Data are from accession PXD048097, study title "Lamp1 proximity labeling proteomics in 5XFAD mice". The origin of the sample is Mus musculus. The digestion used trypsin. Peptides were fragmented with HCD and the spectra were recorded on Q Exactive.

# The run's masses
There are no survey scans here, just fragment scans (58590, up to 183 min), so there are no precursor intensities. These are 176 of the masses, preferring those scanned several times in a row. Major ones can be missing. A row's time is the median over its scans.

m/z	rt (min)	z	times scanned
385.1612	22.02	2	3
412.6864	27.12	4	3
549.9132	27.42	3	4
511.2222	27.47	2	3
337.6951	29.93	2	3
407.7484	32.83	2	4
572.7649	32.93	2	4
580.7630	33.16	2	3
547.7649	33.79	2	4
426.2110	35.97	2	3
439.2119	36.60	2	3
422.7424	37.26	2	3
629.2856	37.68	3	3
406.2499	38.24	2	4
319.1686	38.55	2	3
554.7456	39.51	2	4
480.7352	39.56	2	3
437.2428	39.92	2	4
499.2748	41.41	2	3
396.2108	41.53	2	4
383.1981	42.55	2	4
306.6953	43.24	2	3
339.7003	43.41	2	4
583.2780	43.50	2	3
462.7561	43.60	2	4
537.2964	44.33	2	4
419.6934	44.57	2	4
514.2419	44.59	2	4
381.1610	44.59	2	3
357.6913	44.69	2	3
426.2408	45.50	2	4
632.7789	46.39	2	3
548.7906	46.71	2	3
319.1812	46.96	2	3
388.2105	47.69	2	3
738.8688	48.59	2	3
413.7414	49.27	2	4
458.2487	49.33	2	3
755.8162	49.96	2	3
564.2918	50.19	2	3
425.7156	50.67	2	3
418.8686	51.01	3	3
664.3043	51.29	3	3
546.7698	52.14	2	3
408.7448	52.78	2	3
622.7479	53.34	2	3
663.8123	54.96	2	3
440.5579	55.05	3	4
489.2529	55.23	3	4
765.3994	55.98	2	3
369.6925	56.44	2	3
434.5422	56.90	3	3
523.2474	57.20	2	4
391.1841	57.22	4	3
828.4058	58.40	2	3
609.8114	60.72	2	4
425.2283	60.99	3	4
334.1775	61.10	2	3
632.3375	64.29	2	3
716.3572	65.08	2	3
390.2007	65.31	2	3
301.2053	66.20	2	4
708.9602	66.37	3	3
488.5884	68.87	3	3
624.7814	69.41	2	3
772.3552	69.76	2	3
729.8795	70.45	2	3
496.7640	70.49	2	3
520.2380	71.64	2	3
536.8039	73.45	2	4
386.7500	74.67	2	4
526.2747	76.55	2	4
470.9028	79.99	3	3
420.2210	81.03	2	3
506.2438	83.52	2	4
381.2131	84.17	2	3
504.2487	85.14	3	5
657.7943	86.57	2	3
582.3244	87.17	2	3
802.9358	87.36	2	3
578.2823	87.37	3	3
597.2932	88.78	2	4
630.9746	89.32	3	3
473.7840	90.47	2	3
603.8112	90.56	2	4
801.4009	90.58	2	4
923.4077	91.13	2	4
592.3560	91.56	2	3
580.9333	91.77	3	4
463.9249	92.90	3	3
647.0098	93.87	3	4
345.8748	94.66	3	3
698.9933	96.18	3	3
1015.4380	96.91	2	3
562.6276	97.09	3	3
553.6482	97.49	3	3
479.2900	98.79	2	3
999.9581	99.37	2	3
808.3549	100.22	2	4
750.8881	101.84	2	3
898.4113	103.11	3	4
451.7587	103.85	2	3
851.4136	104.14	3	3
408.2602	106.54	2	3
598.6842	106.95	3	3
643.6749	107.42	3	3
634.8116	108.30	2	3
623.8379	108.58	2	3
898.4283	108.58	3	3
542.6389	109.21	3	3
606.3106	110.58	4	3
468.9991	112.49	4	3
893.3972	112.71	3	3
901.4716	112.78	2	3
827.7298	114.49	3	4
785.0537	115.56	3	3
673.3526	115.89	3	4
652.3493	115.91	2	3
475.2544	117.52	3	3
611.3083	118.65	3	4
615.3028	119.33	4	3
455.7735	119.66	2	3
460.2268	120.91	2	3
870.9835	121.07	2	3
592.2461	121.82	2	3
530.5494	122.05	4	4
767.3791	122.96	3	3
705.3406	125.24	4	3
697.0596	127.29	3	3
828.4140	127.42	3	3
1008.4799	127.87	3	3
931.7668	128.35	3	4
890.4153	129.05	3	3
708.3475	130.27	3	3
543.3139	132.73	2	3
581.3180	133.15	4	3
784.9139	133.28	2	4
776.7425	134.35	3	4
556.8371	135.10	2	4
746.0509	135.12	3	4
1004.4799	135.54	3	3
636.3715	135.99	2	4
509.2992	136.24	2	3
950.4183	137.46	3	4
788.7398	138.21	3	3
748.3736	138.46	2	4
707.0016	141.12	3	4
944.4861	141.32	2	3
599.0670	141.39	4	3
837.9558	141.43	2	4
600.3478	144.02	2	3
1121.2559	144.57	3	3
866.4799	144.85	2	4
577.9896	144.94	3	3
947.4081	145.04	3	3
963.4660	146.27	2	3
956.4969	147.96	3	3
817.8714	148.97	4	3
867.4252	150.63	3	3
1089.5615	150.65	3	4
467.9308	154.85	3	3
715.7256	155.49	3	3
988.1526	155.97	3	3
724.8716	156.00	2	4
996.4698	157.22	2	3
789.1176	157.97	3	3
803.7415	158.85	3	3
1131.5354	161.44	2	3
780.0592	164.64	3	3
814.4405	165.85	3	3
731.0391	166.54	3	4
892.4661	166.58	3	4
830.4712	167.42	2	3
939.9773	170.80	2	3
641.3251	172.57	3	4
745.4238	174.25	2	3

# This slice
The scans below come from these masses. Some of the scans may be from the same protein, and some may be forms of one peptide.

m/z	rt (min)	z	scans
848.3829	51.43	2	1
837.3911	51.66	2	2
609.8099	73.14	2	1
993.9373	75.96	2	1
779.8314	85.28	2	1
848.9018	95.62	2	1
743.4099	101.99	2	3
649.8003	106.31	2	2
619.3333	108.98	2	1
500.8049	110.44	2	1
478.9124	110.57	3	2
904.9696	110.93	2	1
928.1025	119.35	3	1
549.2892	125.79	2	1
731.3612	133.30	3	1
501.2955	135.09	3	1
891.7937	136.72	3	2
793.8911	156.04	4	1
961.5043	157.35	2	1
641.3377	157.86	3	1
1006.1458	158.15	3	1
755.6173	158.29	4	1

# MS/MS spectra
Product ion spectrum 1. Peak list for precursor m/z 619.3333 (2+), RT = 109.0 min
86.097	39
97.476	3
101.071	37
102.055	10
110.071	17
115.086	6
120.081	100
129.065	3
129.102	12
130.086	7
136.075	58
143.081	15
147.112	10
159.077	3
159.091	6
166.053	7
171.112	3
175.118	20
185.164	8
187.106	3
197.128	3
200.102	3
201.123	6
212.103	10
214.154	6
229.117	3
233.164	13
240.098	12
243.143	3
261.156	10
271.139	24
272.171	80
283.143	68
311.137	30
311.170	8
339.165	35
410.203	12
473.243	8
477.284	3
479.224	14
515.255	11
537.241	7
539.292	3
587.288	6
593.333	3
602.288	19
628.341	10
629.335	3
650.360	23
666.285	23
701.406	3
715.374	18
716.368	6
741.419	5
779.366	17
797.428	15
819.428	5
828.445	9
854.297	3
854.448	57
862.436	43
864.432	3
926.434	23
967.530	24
Proposed peptides:
- AAQLGFGGVYVR - 0.75
Peak identities: 86.097: imm. L/I; 101.071: imm. Q; 115.086: a2; 120.081: imm. F; 136.075: imm. Y; 143.081: b2; 175.118: y1; 243.143: a3; 271.139: b3; 593.333: y5; 650.360: y6; 797.428: y7; 854.448: y8; 967.530: y9

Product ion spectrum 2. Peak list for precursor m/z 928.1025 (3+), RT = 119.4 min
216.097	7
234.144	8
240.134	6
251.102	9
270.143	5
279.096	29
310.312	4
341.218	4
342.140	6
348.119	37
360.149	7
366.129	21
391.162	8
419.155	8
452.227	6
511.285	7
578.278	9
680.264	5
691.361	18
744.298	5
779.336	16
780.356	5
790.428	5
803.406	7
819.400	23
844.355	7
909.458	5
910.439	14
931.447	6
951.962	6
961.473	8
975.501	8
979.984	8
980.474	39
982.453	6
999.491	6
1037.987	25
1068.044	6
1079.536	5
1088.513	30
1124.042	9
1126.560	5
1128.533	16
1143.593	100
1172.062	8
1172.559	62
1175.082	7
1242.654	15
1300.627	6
Proposed peptides:
- GSNTC(+57.02)ELVFEDC(+57.02)KVPAANVLSQESK - 0.90
Peak identities: 234.144: y2; 240.134: internal PAA; 342.140: b4-H2O; 360.149: b4; 578.278: y5; 691.361: y6; 744.298: b7-H2O; 790.428: y7; 844.355: b8-NH3; 961.473: y17²⁺; 975.501: y9; 1126.560: y11-NH3; 1143.593: y11; 1242.654: y12

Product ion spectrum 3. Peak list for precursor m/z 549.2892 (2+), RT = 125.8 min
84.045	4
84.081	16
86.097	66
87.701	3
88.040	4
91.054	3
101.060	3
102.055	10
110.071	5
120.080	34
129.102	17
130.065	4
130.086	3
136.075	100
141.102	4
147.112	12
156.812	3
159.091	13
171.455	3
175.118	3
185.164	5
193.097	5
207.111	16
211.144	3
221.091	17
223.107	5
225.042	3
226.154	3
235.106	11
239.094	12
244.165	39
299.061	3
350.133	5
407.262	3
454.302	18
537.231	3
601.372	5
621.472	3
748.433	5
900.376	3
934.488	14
Proposed peptides:
- YGEFFPLPK - 0.99
Peak identities: 84.045: imm. E-H2O; 84.081: imm. K-NH3; 86.097: imm. L/I; 102.055: imm. E; 120.080: imm. F; 129.102: y1-H2O; 130.086: y1-NH3; 136.075: imm. Y; 147.112: y1; 193.097: a2; 211.144: internal PL; 221.091: b2; 226.154: y2-H2O; 244.165: y2; 350.133: b3; 454.302: y4; 601.372: y5; 748.433: y6; 934.488: y8

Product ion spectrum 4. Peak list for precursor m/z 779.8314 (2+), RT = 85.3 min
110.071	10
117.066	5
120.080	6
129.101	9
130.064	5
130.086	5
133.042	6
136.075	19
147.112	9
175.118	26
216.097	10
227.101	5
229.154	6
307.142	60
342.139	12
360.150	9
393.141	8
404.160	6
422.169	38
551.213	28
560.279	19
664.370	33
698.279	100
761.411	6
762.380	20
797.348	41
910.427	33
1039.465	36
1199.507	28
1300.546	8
Proposed peptides:
- GSNTC(+57.02)ELVFEDC(+57.02)K - 0.99
Peak identities: 117.066: a2; 120.080: imm. F; 129.101: y1-H2O; 130.086: y1-NH3; 133.042: imm. C(cam); 147.112: y1; 216.097: internal NT; 307.142: y2; 342.139: b4-H2O; 360.150: b4; 404.160: y3-H2O; 422.169: y3; 551.213: y4; 698.279: y5; 797.348: y6; 910.427: y7; 1039.465: y8; 1199.507: y9; 1300.546: y10

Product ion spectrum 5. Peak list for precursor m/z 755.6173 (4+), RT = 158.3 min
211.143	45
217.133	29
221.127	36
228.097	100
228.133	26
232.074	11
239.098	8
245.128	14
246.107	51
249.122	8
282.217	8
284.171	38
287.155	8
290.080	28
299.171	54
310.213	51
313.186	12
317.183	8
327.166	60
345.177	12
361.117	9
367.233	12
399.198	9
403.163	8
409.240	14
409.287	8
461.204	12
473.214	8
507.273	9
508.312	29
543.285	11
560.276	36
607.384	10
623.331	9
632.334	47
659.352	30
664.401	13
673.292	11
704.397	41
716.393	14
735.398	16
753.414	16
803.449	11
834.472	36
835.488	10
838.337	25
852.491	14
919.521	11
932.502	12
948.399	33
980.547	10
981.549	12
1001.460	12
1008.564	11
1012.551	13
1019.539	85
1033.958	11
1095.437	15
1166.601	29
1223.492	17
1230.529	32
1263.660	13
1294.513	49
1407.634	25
Proposed peptides:
- SGTVPTPLVVGLGAAC(+57.02)ELAQQEM(+15.99)EYDHK selected as M+3 - 0.99
Peak identities: 228.097: b3-H2O; 228.133: internal GLG; 246.107: b3; 284.171: y2; 299.171: internal GLGA; 310.213: internal PLV; 313.186: internal LAQ; 317.183: a4; 327.166: b4-H2O; 345.177: b4; 361.117: internal AC(+57.02)E; 399.198: y3; 403.163: internal C(+57.02)EL; 508.312: internal PTPLV; 543.285: b6; 607.384: internal PTPLVV; 673.292: y5-H2O; 735.398: b8-H2O; 753.414: b8; 834.472: b9-H2O; 838.337: y6; 852.491: b9; 948.399: y16²⁺; 1008.564: b11; 1095.437: y8; 1223.492: y9; 1230.529: y10-CH4SO; 1294.513: y10; 1407.634: y11

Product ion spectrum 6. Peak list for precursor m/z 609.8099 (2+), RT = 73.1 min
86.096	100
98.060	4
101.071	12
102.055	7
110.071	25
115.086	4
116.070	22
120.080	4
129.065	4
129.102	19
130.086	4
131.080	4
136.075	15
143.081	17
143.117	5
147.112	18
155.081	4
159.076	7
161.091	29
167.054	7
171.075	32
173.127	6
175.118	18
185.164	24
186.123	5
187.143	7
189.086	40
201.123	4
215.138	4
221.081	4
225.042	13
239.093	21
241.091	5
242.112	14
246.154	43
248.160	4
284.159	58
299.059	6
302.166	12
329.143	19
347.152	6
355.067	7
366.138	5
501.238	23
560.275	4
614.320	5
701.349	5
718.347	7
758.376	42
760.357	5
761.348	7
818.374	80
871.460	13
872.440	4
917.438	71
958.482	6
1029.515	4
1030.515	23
Proposed peptides:
- STIVC(+47.98)PYFIK - 0.35
Peak identities: 86.096: imm. L/I; 120.080: imm. F; 129.102: y1-H2O; 130.086: y1-NH3; 136.075: imm. Y; 147.112: y1; 161.091: a2; 171.075: b2-H2O; 187.143: internal TI-CO; 189.086: b2; 215.138: internal TI; 284.159: b3-H2O; 302.166: b3; 818.374: y6; 917.438: y7; 1030.515: y8

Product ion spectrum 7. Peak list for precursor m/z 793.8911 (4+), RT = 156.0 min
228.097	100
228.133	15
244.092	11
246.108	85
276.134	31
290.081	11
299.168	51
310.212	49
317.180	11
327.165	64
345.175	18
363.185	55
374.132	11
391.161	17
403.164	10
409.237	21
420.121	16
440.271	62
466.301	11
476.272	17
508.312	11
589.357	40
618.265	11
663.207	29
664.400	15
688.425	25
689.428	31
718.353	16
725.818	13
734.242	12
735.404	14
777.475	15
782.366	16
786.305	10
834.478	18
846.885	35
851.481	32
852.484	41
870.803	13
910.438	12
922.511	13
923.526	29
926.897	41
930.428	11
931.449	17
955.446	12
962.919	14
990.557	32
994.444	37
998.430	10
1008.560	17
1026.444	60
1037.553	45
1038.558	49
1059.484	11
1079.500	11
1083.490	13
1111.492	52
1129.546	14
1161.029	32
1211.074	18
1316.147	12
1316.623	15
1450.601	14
Proposed peptides:
- SGTVPTPLVVGLGAAC(+57.02)ELAQQEM(+15.99)EYDHKR - 0.90
Peak identities: 228.097: b3-H2O; 228.133: internal GLG; 246.108: b3; 290.081: internal C(+57.02)E; 299.168: internal GLGA; 310.212: internal PLV; 317.180: a4; 327.165: b4-H2O; 345.175: b4; 403.164: internal C(+57.02)EL; 440.271: y3; 466.301: internal PLVVG; 508.312: internal PTPLV; 618.265: y14³⁺; 718.353: y5; 725.818: y11²⁺; 735.404: b8-H2O; 782.366: y12²⁺; 834.478: b9-H2O; 846.885: y13²⁺; 852.484: b9; 926.897: y14²⁺; 990.557: b11-H2O; 994.444: y7; 1008.560: b11; 1026.444: y17²⁺; 1059.484: y8-CH4SO; 1079.500: y19-CH4SO²⁺; 1111.492: y19²⁺; 1161.029: y20²⁺

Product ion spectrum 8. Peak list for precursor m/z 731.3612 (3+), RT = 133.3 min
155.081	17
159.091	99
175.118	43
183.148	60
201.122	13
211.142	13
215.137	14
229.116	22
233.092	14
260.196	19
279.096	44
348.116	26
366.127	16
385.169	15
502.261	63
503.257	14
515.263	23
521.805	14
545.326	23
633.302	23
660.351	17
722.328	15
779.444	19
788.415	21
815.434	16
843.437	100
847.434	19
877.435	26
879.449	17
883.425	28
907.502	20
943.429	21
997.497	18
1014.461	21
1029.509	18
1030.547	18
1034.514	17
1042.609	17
Proposed peptides:
- LREM(+15.99)SPLWEM(+15.99)VQDGIDLK - 0.90
Peak identities: 159.091: imm. W; 260.196: y2; 515.263: b8²⁺; 545.326: y5; 633.302: b5; 660.351: y6; 788.415: y7; 843.437: b7; 1029.509: b8; 1034.514: y9

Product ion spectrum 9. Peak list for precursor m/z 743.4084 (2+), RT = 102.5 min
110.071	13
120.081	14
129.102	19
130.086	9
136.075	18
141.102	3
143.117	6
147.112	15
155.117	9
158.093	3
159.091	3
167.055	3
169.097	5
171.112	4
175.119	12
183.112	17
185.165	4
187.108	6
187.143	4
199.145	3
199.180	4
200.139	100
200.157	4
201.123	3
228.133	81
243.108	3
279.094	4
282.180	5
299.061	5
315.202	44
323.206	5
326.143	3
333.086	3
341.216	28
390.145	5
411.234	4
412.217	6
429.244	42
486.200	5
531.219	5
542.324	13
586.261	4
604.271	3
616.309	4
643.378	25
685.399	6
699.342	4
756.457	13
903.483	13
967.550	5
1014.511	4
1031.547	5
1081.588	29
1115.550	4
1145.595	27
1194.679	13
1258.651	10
Proposed peptides:
- NLINQM(+15.99)LTINPAK - 0.99
Peak identities: 129.102: y1-H2O; 130.086: y1-NH3; 141.102: internal PA-CO; 147.112: y1; 169.097: internal PA; 200.139: a2; 201.123: y2-NH3; 228.133: b2; 243.108: internal NQ; 315.202: y3; 323.206: b3-H2O; 341.216: b3; 390.145: internal NQM(+15.99); 411.234: y4-H2O; 412.217: y4-NH3; 429.244: y4; 542.324: y5; 643.378: y6; 756.457: y7; 903.483: y8; 967.550: y9-CH4SO; 1014.511: y9-NH3; 1031.547: y9; 1081.588: y10-CH4SO; 1145.595: y10; 1194.679: y11-CH4SO

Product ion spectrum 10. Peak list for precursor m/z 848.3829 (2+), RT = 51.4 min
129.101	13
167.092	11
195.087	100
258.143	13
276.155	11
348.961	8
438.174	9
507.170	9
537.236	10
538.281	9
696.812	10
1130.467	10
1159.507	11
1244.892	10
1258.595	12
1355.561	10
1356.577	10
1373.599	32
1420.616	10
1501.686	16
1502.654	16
Proposed peptides:
- GHQDVEAAQAEYVEK with a sodium ion in place of a proton (+21.982 Da) (unlocalised) - 0.40
Peak identities: 129.101: y1-H2O; 167.092: a2; 195.087: b2; 258.143: y2-H2O; 276.155: y2; 438.174: b4; 537.236: b5; 538.281: y4; 1159.507: y10; 1258.595: y11; 1356.577: y12-NH3; 1373.599: y12; 1420.616: b13; 1501.686: y13

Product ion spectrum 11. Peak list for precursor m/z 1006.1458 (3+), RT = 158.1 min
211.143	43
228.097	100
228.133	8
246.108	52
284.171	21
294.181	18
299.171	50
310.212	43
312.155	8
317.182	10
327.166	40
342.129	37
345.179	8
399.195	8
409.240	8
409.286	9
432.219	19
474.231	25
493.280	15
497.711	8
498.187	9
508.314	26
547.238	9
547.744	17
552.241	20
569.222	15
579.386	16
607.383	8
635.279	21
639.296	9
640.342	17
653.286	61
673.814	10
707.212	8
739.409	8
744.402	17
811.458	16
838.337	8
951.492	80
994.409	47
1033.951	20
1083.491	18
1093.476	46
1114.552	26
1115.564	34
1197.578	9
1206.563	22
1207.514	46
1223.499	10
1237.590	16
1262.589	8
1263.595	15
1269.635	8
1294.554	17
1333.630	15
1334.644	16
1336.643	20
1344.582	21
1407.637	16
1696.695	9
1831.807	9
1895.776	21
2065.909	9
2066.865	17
Compared with scan 7, this peptide measures about 156.12 Da lighter. The peaks in common include scan 7's b3 and b4. Moved by the same mass: that scan's y7 to 838.337 (y6 here).
Proposed peptides:
- SGTVPTPLVVGLGAAC(+57.02)ELAQQEM(+15.99)EYDHK - 0.90
Peak identities: 228.097: b3-H2O; 228.133: internal GLG; 246.108: b3; 284.171: y2; 299.171: internal GLGA; 310.212: internal PLV; 317.182: a4; 327.166: b4-H2O; 345.179: b4; 399.195: y3; 508.314: internal PTPLV; 579.386: internal PLVVGL; 607.383: internal PTPLVV; 640.342: b7; 838.337: y6; 1223.499: y9; 1237.590: y22²⁺; 1294.554: y10; 1336.643: y24²⁺; 1407.637: y11; 1696.695: y13; 1895.776: y16; 2065.909: y18

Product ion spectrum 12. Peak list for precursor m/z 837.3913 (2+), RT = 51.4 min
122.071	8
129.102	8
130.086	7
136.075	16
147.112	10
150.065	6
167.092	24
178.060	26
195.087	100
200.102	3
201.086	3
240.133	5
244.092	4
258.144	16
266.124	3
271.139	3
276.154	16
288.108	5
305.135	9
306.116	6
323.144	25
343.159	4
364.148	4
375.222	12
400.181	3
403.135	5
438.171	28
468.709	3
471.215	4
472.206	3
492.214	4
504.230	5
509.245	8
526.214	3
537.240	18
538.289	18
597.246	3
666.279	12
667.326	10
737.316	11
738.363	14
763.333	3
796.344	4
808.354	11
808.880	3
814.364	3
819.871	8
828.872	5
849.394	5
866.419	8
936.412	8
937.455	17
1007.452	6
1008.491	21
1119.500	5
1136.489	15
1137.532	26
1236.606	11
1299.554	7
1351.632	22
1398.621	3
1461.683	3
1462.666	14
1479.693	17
Proposed peptides:
- GHQDVEAAQAEYVEK - 0.99
Peak identities: 129.102: y1-H2O; 130.086: y1-NH3; 136.075: imm. Y; 147.112: y1; 167.092: a2; 195.087: b2; 200.102: internal AQ; 201.086: internal EA; 244.092: internal QD; 258.144: y2-H2O; 266.124: internal HQ; 271.139: internal AAQ; 276.154: y2; 305.135: b3-H2O; 306.116: b3-NH3; 323.144: b3; 343.159: internal QDV; 364.148: internal AEY; 375.222: y3; 400.181: internal EAAQ; 438.171: b4; 468.709: b9²⁺; 504.230: b10²⁺; 509.245: a5; 537.240: b5; 538.289: y4; 666.279: b6; 667.326: y5; 737.316: b7; 738.363: y6; 808.354: b8; 808.880: y14²⁺; 828.872: parent-NH3²⁺; 849.394: y7-NH3; 866.419: y7; 936.412: b9; 937.455: y8; 1007.452: b10; 1008.491: y9; 1136.489: b11; 1137.532: y10; 1236.606: y11; 1299.554: b12; 1351.632: y12; 1398.621: b13; 1461.683: y13-H2O; 1462.666: y13-NH3; 1479.693: y13

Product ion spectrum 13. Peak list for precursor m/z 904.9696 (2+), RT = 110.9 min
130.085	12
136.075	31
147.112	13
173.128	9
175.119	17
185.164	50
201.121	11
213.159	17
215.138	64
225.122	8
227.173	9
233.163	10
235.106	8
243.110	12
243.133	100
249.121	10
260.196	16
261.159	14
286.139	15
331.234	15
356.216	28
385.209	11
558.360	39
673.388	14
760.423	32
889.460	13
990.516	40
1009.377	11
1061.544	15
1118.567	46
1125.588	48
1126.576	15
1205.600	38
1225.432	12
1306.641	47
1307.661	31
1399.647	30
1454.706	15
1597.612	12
Proposed peptides:
- EIIFTSGATESN(+0.98)NIAIK - 0.95
Peak identities: 130.085: y1-NH3; 147.112: y1; 215.138: a2; 225.122: b2-H2O; 227.173: internal II; 233.163: internal IF-CO; 243.133: b2; 249.121: internal FT; 260.196: y2; 261.159: internal IF; 331.234: y3; 356.216: b3; 558.360: y5; 673.388: y6; 760.423: y7; 889.460: y8; 990.516: y9; 1061.544: y10; 1118.567: y11; 1205.600: y12; 1306.641: y13

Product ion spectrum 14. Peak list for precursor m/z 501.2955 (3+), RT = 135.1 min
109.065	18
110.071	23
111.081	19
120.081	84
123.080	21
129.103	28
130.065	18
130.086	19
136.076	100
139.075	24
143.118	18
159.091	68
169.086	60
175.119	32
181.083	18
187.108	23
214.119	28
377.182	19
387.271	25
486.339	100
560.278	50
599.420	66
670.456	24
Proposed peptides:
- VNYVVQEAIVVIR - 0.99
Peak identities: 136.076: imm. Y; 175.119: y1; 214.119: b2; 377.182: b3; 387.271: y3; 486.339: y4; 599.420: y5; 670.456: y6

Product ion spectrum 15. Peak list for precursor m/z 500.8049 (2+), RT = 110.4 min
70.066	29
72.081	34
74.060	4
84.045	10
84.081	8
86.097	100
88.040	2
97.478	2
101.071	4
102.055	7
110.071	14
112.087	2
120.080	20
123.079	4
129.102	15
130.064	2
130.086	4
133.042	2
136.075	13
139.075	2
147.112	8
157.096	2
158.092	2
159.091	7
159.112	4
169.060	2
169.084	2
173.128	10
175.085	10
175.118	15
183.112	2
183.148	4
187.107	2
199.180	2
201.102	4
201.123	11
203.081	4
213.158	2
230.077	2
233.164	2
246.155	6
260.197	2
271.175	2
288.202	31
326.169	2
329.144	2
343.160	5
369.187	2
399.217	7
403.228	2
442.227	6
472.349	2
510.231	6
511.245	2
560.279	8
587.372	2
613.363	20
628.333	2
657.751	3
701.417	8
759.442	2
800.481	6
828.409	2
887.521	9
Proposed peptides:
- ISVNDVIIK - 0.75
Peak identities: 72.081: imm. V; 84.081: imm. K-NH3; 86.097: imm. L/I; 88.040: imm. D; 129.102: y1-H2O; 130.086: y1-NH3; 147.112: y1; 173.128: a2; 183.112: b2-H2O; 201.123: b2; 260.197: y2; 329.144: internal VND; 442.227: internal NDVI; 472.349: y4; 511.245: b5-H2O; 587.372: y5; 628.333: b6; 701.417: y6; 800.481: y7; 887.521: y8

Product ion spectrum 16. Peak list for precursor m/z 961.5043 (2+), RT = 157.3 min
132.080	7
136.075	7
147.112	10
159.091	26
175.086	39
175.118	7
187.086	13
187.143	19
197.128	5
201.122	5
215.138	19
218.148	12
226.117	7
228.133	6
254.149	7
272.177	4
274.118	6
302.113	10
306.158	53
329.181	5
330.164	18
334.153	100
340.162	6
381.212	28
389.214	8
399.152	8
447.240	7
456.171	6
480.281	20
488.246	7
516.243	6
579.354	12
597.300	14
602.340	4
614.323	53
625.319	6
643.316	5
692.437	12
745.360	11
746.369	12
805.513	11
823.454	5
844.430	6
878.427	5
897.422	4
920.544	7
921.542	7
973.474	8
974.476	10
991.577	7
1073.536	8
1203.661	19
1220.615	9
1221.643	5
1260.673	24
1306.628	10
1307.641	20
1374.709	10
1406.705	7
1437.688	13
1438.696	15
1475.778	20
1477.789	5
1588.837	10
Proposed peptides:
- FWITNGPDADILVVYAK - 0.99
Peak identities: 136.075: imm. Y; 147.112: y1; 159.091: imm. W; 201.122: y2-NH3; 218.148: y2; 306.158: a2; 329.181: internal ITN; 334.153: b2; 381.212: y3; 399.152: internal PDAD; 447.240: b3; 480.281: y4; 579.354: y5; 602.340: y11²⁺; 625.319: internal PDADIL; 692.437: y6; 805.513: y7; 920.544: y8; 921.542: y8 isotope; 991.577: y9; 1203.661: y11; 1260.673: y12; 1374.709: y13; 1475.778: y14; 1588.837: y15
Looks chimeric with: TIDWVSFVEVMPQNQK (2+), giving 215.138: b2; 330.164: b3; 389.214: y3; 516.243: b4; 614.323: y5; 745.360: y6; 844.430: y7; 973.474: y8

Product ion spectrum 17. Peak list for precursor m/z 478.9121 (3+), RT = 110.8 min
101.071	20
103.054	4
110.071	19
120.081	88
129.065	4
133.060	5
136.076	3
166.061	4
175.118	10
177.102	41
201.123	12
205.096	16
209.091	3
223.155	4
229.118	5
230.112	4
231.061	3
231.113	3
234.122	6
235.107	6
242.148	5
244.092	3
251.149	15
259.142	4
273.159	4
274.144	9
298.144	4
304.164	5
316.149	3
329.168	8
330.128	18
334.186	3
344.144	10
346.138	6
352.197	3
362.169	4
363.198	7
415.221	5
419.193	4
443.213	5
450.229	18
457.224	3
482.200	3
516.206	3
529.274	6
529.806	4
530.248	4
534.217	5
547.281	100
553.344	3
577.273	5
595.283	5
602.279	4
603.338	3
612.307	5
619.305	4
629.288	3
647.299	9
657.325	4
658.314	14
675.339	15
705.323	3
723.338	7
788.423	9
Proposed peptides:
- GFVDDIIQPSSTR - 0.99
Peak identities: 101.071: imm. Q; 120.081: imm. F; 175.118: y1; 177.102: a2; 201.123: internal DI-CO; 205.096: b2; 229.118: internal DI; 231.061: internal DD; 242.148: internal IQ; 259.142: y2-NH3; 274.144: y5²⁺; 304.164: b3; 329.168: y6-H2O²⁺; 330.128: internal VDD; 344.144: internal DDI; 362.169: internal FVD; 363.198: y3; 419.193: b4; 443.213: internal VDDI; 450.229: y4; 457.224: internal DDII; 516.206: b5-H2O; 529.274: y5-H2O; 534.217: b5; 547.281: y5; 619.305: a6; 629.288: b6-H2O; 647.299: b6; 657.325: y6-H2O; 658.314: y6-NH3; 675.339: y6; 788.423: y7

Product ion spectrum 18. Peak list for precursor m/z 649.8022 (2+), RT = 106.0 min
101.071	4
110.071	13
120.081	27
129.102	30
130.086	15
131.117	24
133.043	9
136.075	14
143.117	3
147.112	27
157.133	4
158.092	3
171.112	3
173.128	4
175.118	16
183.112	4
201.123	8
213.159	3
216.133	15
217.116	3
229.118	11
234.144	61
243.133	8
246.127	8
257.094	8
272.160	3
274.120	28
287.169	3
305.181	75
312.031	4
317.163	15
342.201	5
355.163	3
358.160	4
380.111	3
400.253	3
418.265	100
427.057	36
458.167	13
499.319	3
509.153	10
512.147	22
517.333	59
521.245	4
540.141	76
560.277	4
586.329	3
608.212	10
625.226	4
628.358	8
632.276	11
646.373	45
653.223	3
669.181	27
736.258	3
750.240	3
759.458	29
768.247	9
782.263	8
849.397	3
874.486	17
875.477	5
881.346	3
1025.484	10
Proposed peptides:
- IC(+57.02)C(+47.98)DLEVLASK - 0.90
Peak identities: 129.102: y1-H2O; 130.086: y1-NH3; 133.043: imm. C(cam); 147.112: y1; 201.123: internal DL-CO; 213.159: internal VL; 216.133: y2-H2O; 217.116: y2-NH3; 229.118: internal DL; 234.144: y2; 243.133: internal LE; 246.127: a2; 272.160: internal LAS; 274.120: b2; 287.169: y3-H2O; 305.181: y3; 312.031: internal C(+57.02)C(+47.98); 342.201: internal LEV; 358.160: internal DLE; 380.111: internal C(+47.98)DL; 400.253: y4-H2O; 418.265: y4; 427.057: internal C(+57.02)C(+47.98)D; 499.319: y5-H2O; 509.153: internal C(+47.98)DLE; 512.147: a4; 517.333: y5; 540.141: b4; 625.226: a5; 628.358: y6-H2O; 646.373: y6; 653.223: b5; 759.458: y7; 782.263: b6; 874.486: y8; 1025.484: y9

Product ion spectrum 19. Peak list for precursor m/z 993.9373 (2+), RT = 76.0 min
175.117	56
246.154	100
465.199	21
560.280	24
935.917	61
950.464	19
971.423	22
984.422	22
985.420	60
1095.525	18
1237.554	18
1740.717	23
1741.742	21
Proposed peptides: unassigned

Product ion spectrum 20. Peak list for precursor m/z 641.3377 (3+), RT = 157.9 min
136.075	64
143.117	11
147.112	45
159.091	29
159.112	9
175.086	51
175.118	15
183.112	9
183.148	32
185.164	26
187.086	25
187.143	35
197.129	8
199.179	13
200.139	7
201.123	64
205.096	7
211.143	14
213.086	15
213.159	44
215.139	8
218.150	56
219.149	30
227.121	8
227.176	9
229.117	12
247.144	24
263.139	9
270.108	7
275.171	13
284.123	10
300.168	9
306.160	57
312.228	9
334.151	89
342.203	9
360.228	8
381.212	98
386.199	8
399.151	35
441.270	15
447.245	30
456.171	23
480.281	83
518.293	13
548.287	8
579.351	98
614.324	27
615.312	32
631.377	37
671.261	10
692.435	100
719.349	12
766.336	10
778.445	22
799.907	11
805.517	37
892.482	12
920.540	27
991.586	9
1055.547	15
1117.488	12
Same neutral mass as scan 16, in a different charge state. Recurring here: scan 16's y2, y3, y4, y5, y6, y7, y8 and y9.
Proposed peptides:
- FWITNGPDADILVVYAK - 0.99
Peak identities: 136.075: imm. Y; 147.112: y1; 159.091: imm. W; 185.164: internal LV-CO; 187.143: internal IT-CO; 197.129: internal IT-H2O; 199.179: internal IL-CO; 200.139: y2-H2O; 201.123: y2-NH3; 213.086: internal PD; 213.159: internal LV; 215.139: internal IT; 218.150: y2; 227.176: internal IL; 229.117: internal DI; 263.139: internal VY; 270.108: internal GPD; 284.123: internal PDA; 300.168: internal WI; 306.160: a2; 312.228: internal LVV; 334.151: b2; 342.203: internal DIL; 381.212: y3; 399.151: internal PDAD; 441.270: internal DILV; 447.245: b3; 480.281: y4; 548.287: b4; 579.351: y5; 692.435: y6; 719.349: b6; 805.517: y7; 920.540: y8; 991.586: y9; 1117.488: b10

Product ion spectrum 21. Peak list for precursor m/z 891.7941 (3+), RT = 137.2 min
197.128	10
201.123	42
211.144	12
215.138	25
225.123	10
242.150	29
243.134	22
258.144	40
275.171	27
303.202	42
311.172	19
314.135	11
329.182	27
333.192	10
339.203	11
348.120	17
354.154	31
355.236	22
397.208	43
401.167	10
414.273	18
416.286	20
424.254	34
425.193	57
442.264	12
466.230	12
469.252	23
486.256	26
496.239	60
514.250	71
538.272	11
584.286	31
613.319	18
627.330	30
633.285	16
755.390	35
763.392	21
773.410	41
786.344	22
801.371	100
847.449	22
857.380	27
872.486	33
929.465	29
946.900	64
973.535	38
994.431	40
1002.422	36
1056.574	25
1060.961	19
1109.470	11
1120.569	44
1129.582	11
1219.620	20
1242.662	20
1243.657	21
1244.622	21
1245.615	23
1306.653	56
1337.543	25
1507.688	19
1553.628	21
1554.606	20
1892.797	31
Proposed peptides:
- ELEAAIQPDTSLVSVM(+15.99)TVNNEIGVK - 0.99
Peak identities: 215.138: a2; 225.123: b2-H2O; 243.134: b2; 303.202: y3; 314.135: internal PDT; 339.203: internal IQP; 401.167: internal PDTS; 416.286: y4; 486.256: a5; 496.239: b5-H2O; 514.250: b5; 613.319: internal PDTSLV; 627.330: b6; 755.390: b7; 773.410: y7; 872.486: y8; 973.535: y9; 1120.569: y10; 1219.620: y11; 1242.662: y12-CH4SO; 1243.657: y12-CH4SO isotope; 1306.653: y12

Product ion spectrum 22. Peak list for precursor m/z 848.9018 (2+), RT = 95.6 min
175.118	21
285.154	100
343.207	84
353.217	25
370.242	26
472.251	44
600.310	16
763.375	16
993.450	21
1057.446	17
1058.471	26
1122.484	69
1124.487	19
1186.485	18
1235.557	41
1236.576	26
Proposed peptides:
- LGNLLEM(+15.99)M(+15.99)YQEPAR - 0.99
Peak identities: 175.118: y1; 285.154: b3; 343.207: y3; 472.251: y4; 600.310: y5; 763.375: y6; 993.450: y8-CH4SO; 1057.446: y8; 1122.484: y9-CH4SO; 1186.485: y9

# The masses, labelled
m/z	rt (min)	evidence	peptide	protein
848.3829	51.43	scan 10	GHQDVEAAQAEYVEK with a sodium ion in place of a proton (+21.982 Da) (unlocalised) (only a guess)	Pccb, if the peptide is right
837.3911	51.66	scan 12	GHQDVEAAQAEYVEK	Pccb
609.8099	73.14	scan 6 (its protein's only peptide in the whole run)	STIVC(+47.98)PYFIK (only a guess)	Sdr16c6, if the peptide is right (rests on one peptide)
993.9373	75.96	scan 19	not assigned	-
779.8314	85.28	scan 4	GSNTC(+57.02)ELVFEDC(+57.02)K	Ivd
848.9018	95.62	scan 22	LGNLLEM(+15.99)M(+15.99)YQEPAR	Dguok
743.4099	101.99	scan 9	NLINQM(+15.99)LTINPAK	Camk2b (or a close relative)
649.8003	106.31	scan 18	IC(+57.02)C(+47.98)DLEVLASK	Pccb
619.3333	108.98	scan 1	AAQLGFGGVYVR (uncertain)	Acad8, if the peptide is right
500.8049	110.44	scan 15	ISVNDVIIK (uncertain)	-
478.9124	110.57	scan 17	GFVDDIIQPSSTR	Pccb
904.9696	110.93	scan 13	EIIFTSGATESN(+0.98)NIAIK	Nfs1
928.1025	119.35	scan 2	GSNTC(+57.02)ELVFEDC(+57.02)KVPAANVLSQESK	Ivd
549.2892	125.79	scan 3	YGEFFPLPK	Wars2
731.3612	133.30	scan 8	LREM(+15.99)SPLWEM(+15.99)VQDGIDLK	Nfs1
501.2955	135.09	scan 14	VNYVVQEAIVVIR	Ap2b1
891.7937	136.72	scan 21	ELEAAIQPDTSLVSVM(+15.99)TVNNEIGVK	Nfs1
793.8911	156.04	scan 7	SGTVPTPLVVGLGAAC(+57.02)ELAQQEM(+15.99)EYDHKR	Nfs1
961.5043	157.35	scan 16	FWITNGPDADILVVYAK	Ivd
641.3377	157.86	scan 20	FWITNGPDADILVVYAK	Ivd
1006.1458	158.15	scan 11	SGTVPTPLVVGLGAAC(+57.02)ELAQQEM(+15.99)EYDHK	Nfs1
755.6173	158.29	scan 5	SGTVPTPLVVGLGAAC(+57.02)ELAQQEM(+15.99)EYDHK selected as M+3	Nfs1

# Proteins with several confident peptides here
- Scans 2, 4, 16 and 20: 3 peptides of Isovaleryl-CoA dehydrogenase, mitochondrial (Ivd, Q9JHI5). These scans cover residues 195-211 and 248-272 of its 424 residues.
- Scans 5, 7, 8, 11, 13 and 21: 5 peptides of Cysteine desulfurase (Nfs1, Q9Z1J3). These scans cover residues 122-138, 190-214, 295-323 and 435-452 of its 459 residues.
- Scans 12, 17 and 18: 3 peptides of Propionyl-CoA carboxylase beta chain, mitochondrial (Pccb, Q99MN9). These scans cover residues 477-491, 502-514 and 517-527 of its 541 residues. Scan 10 may belong here too.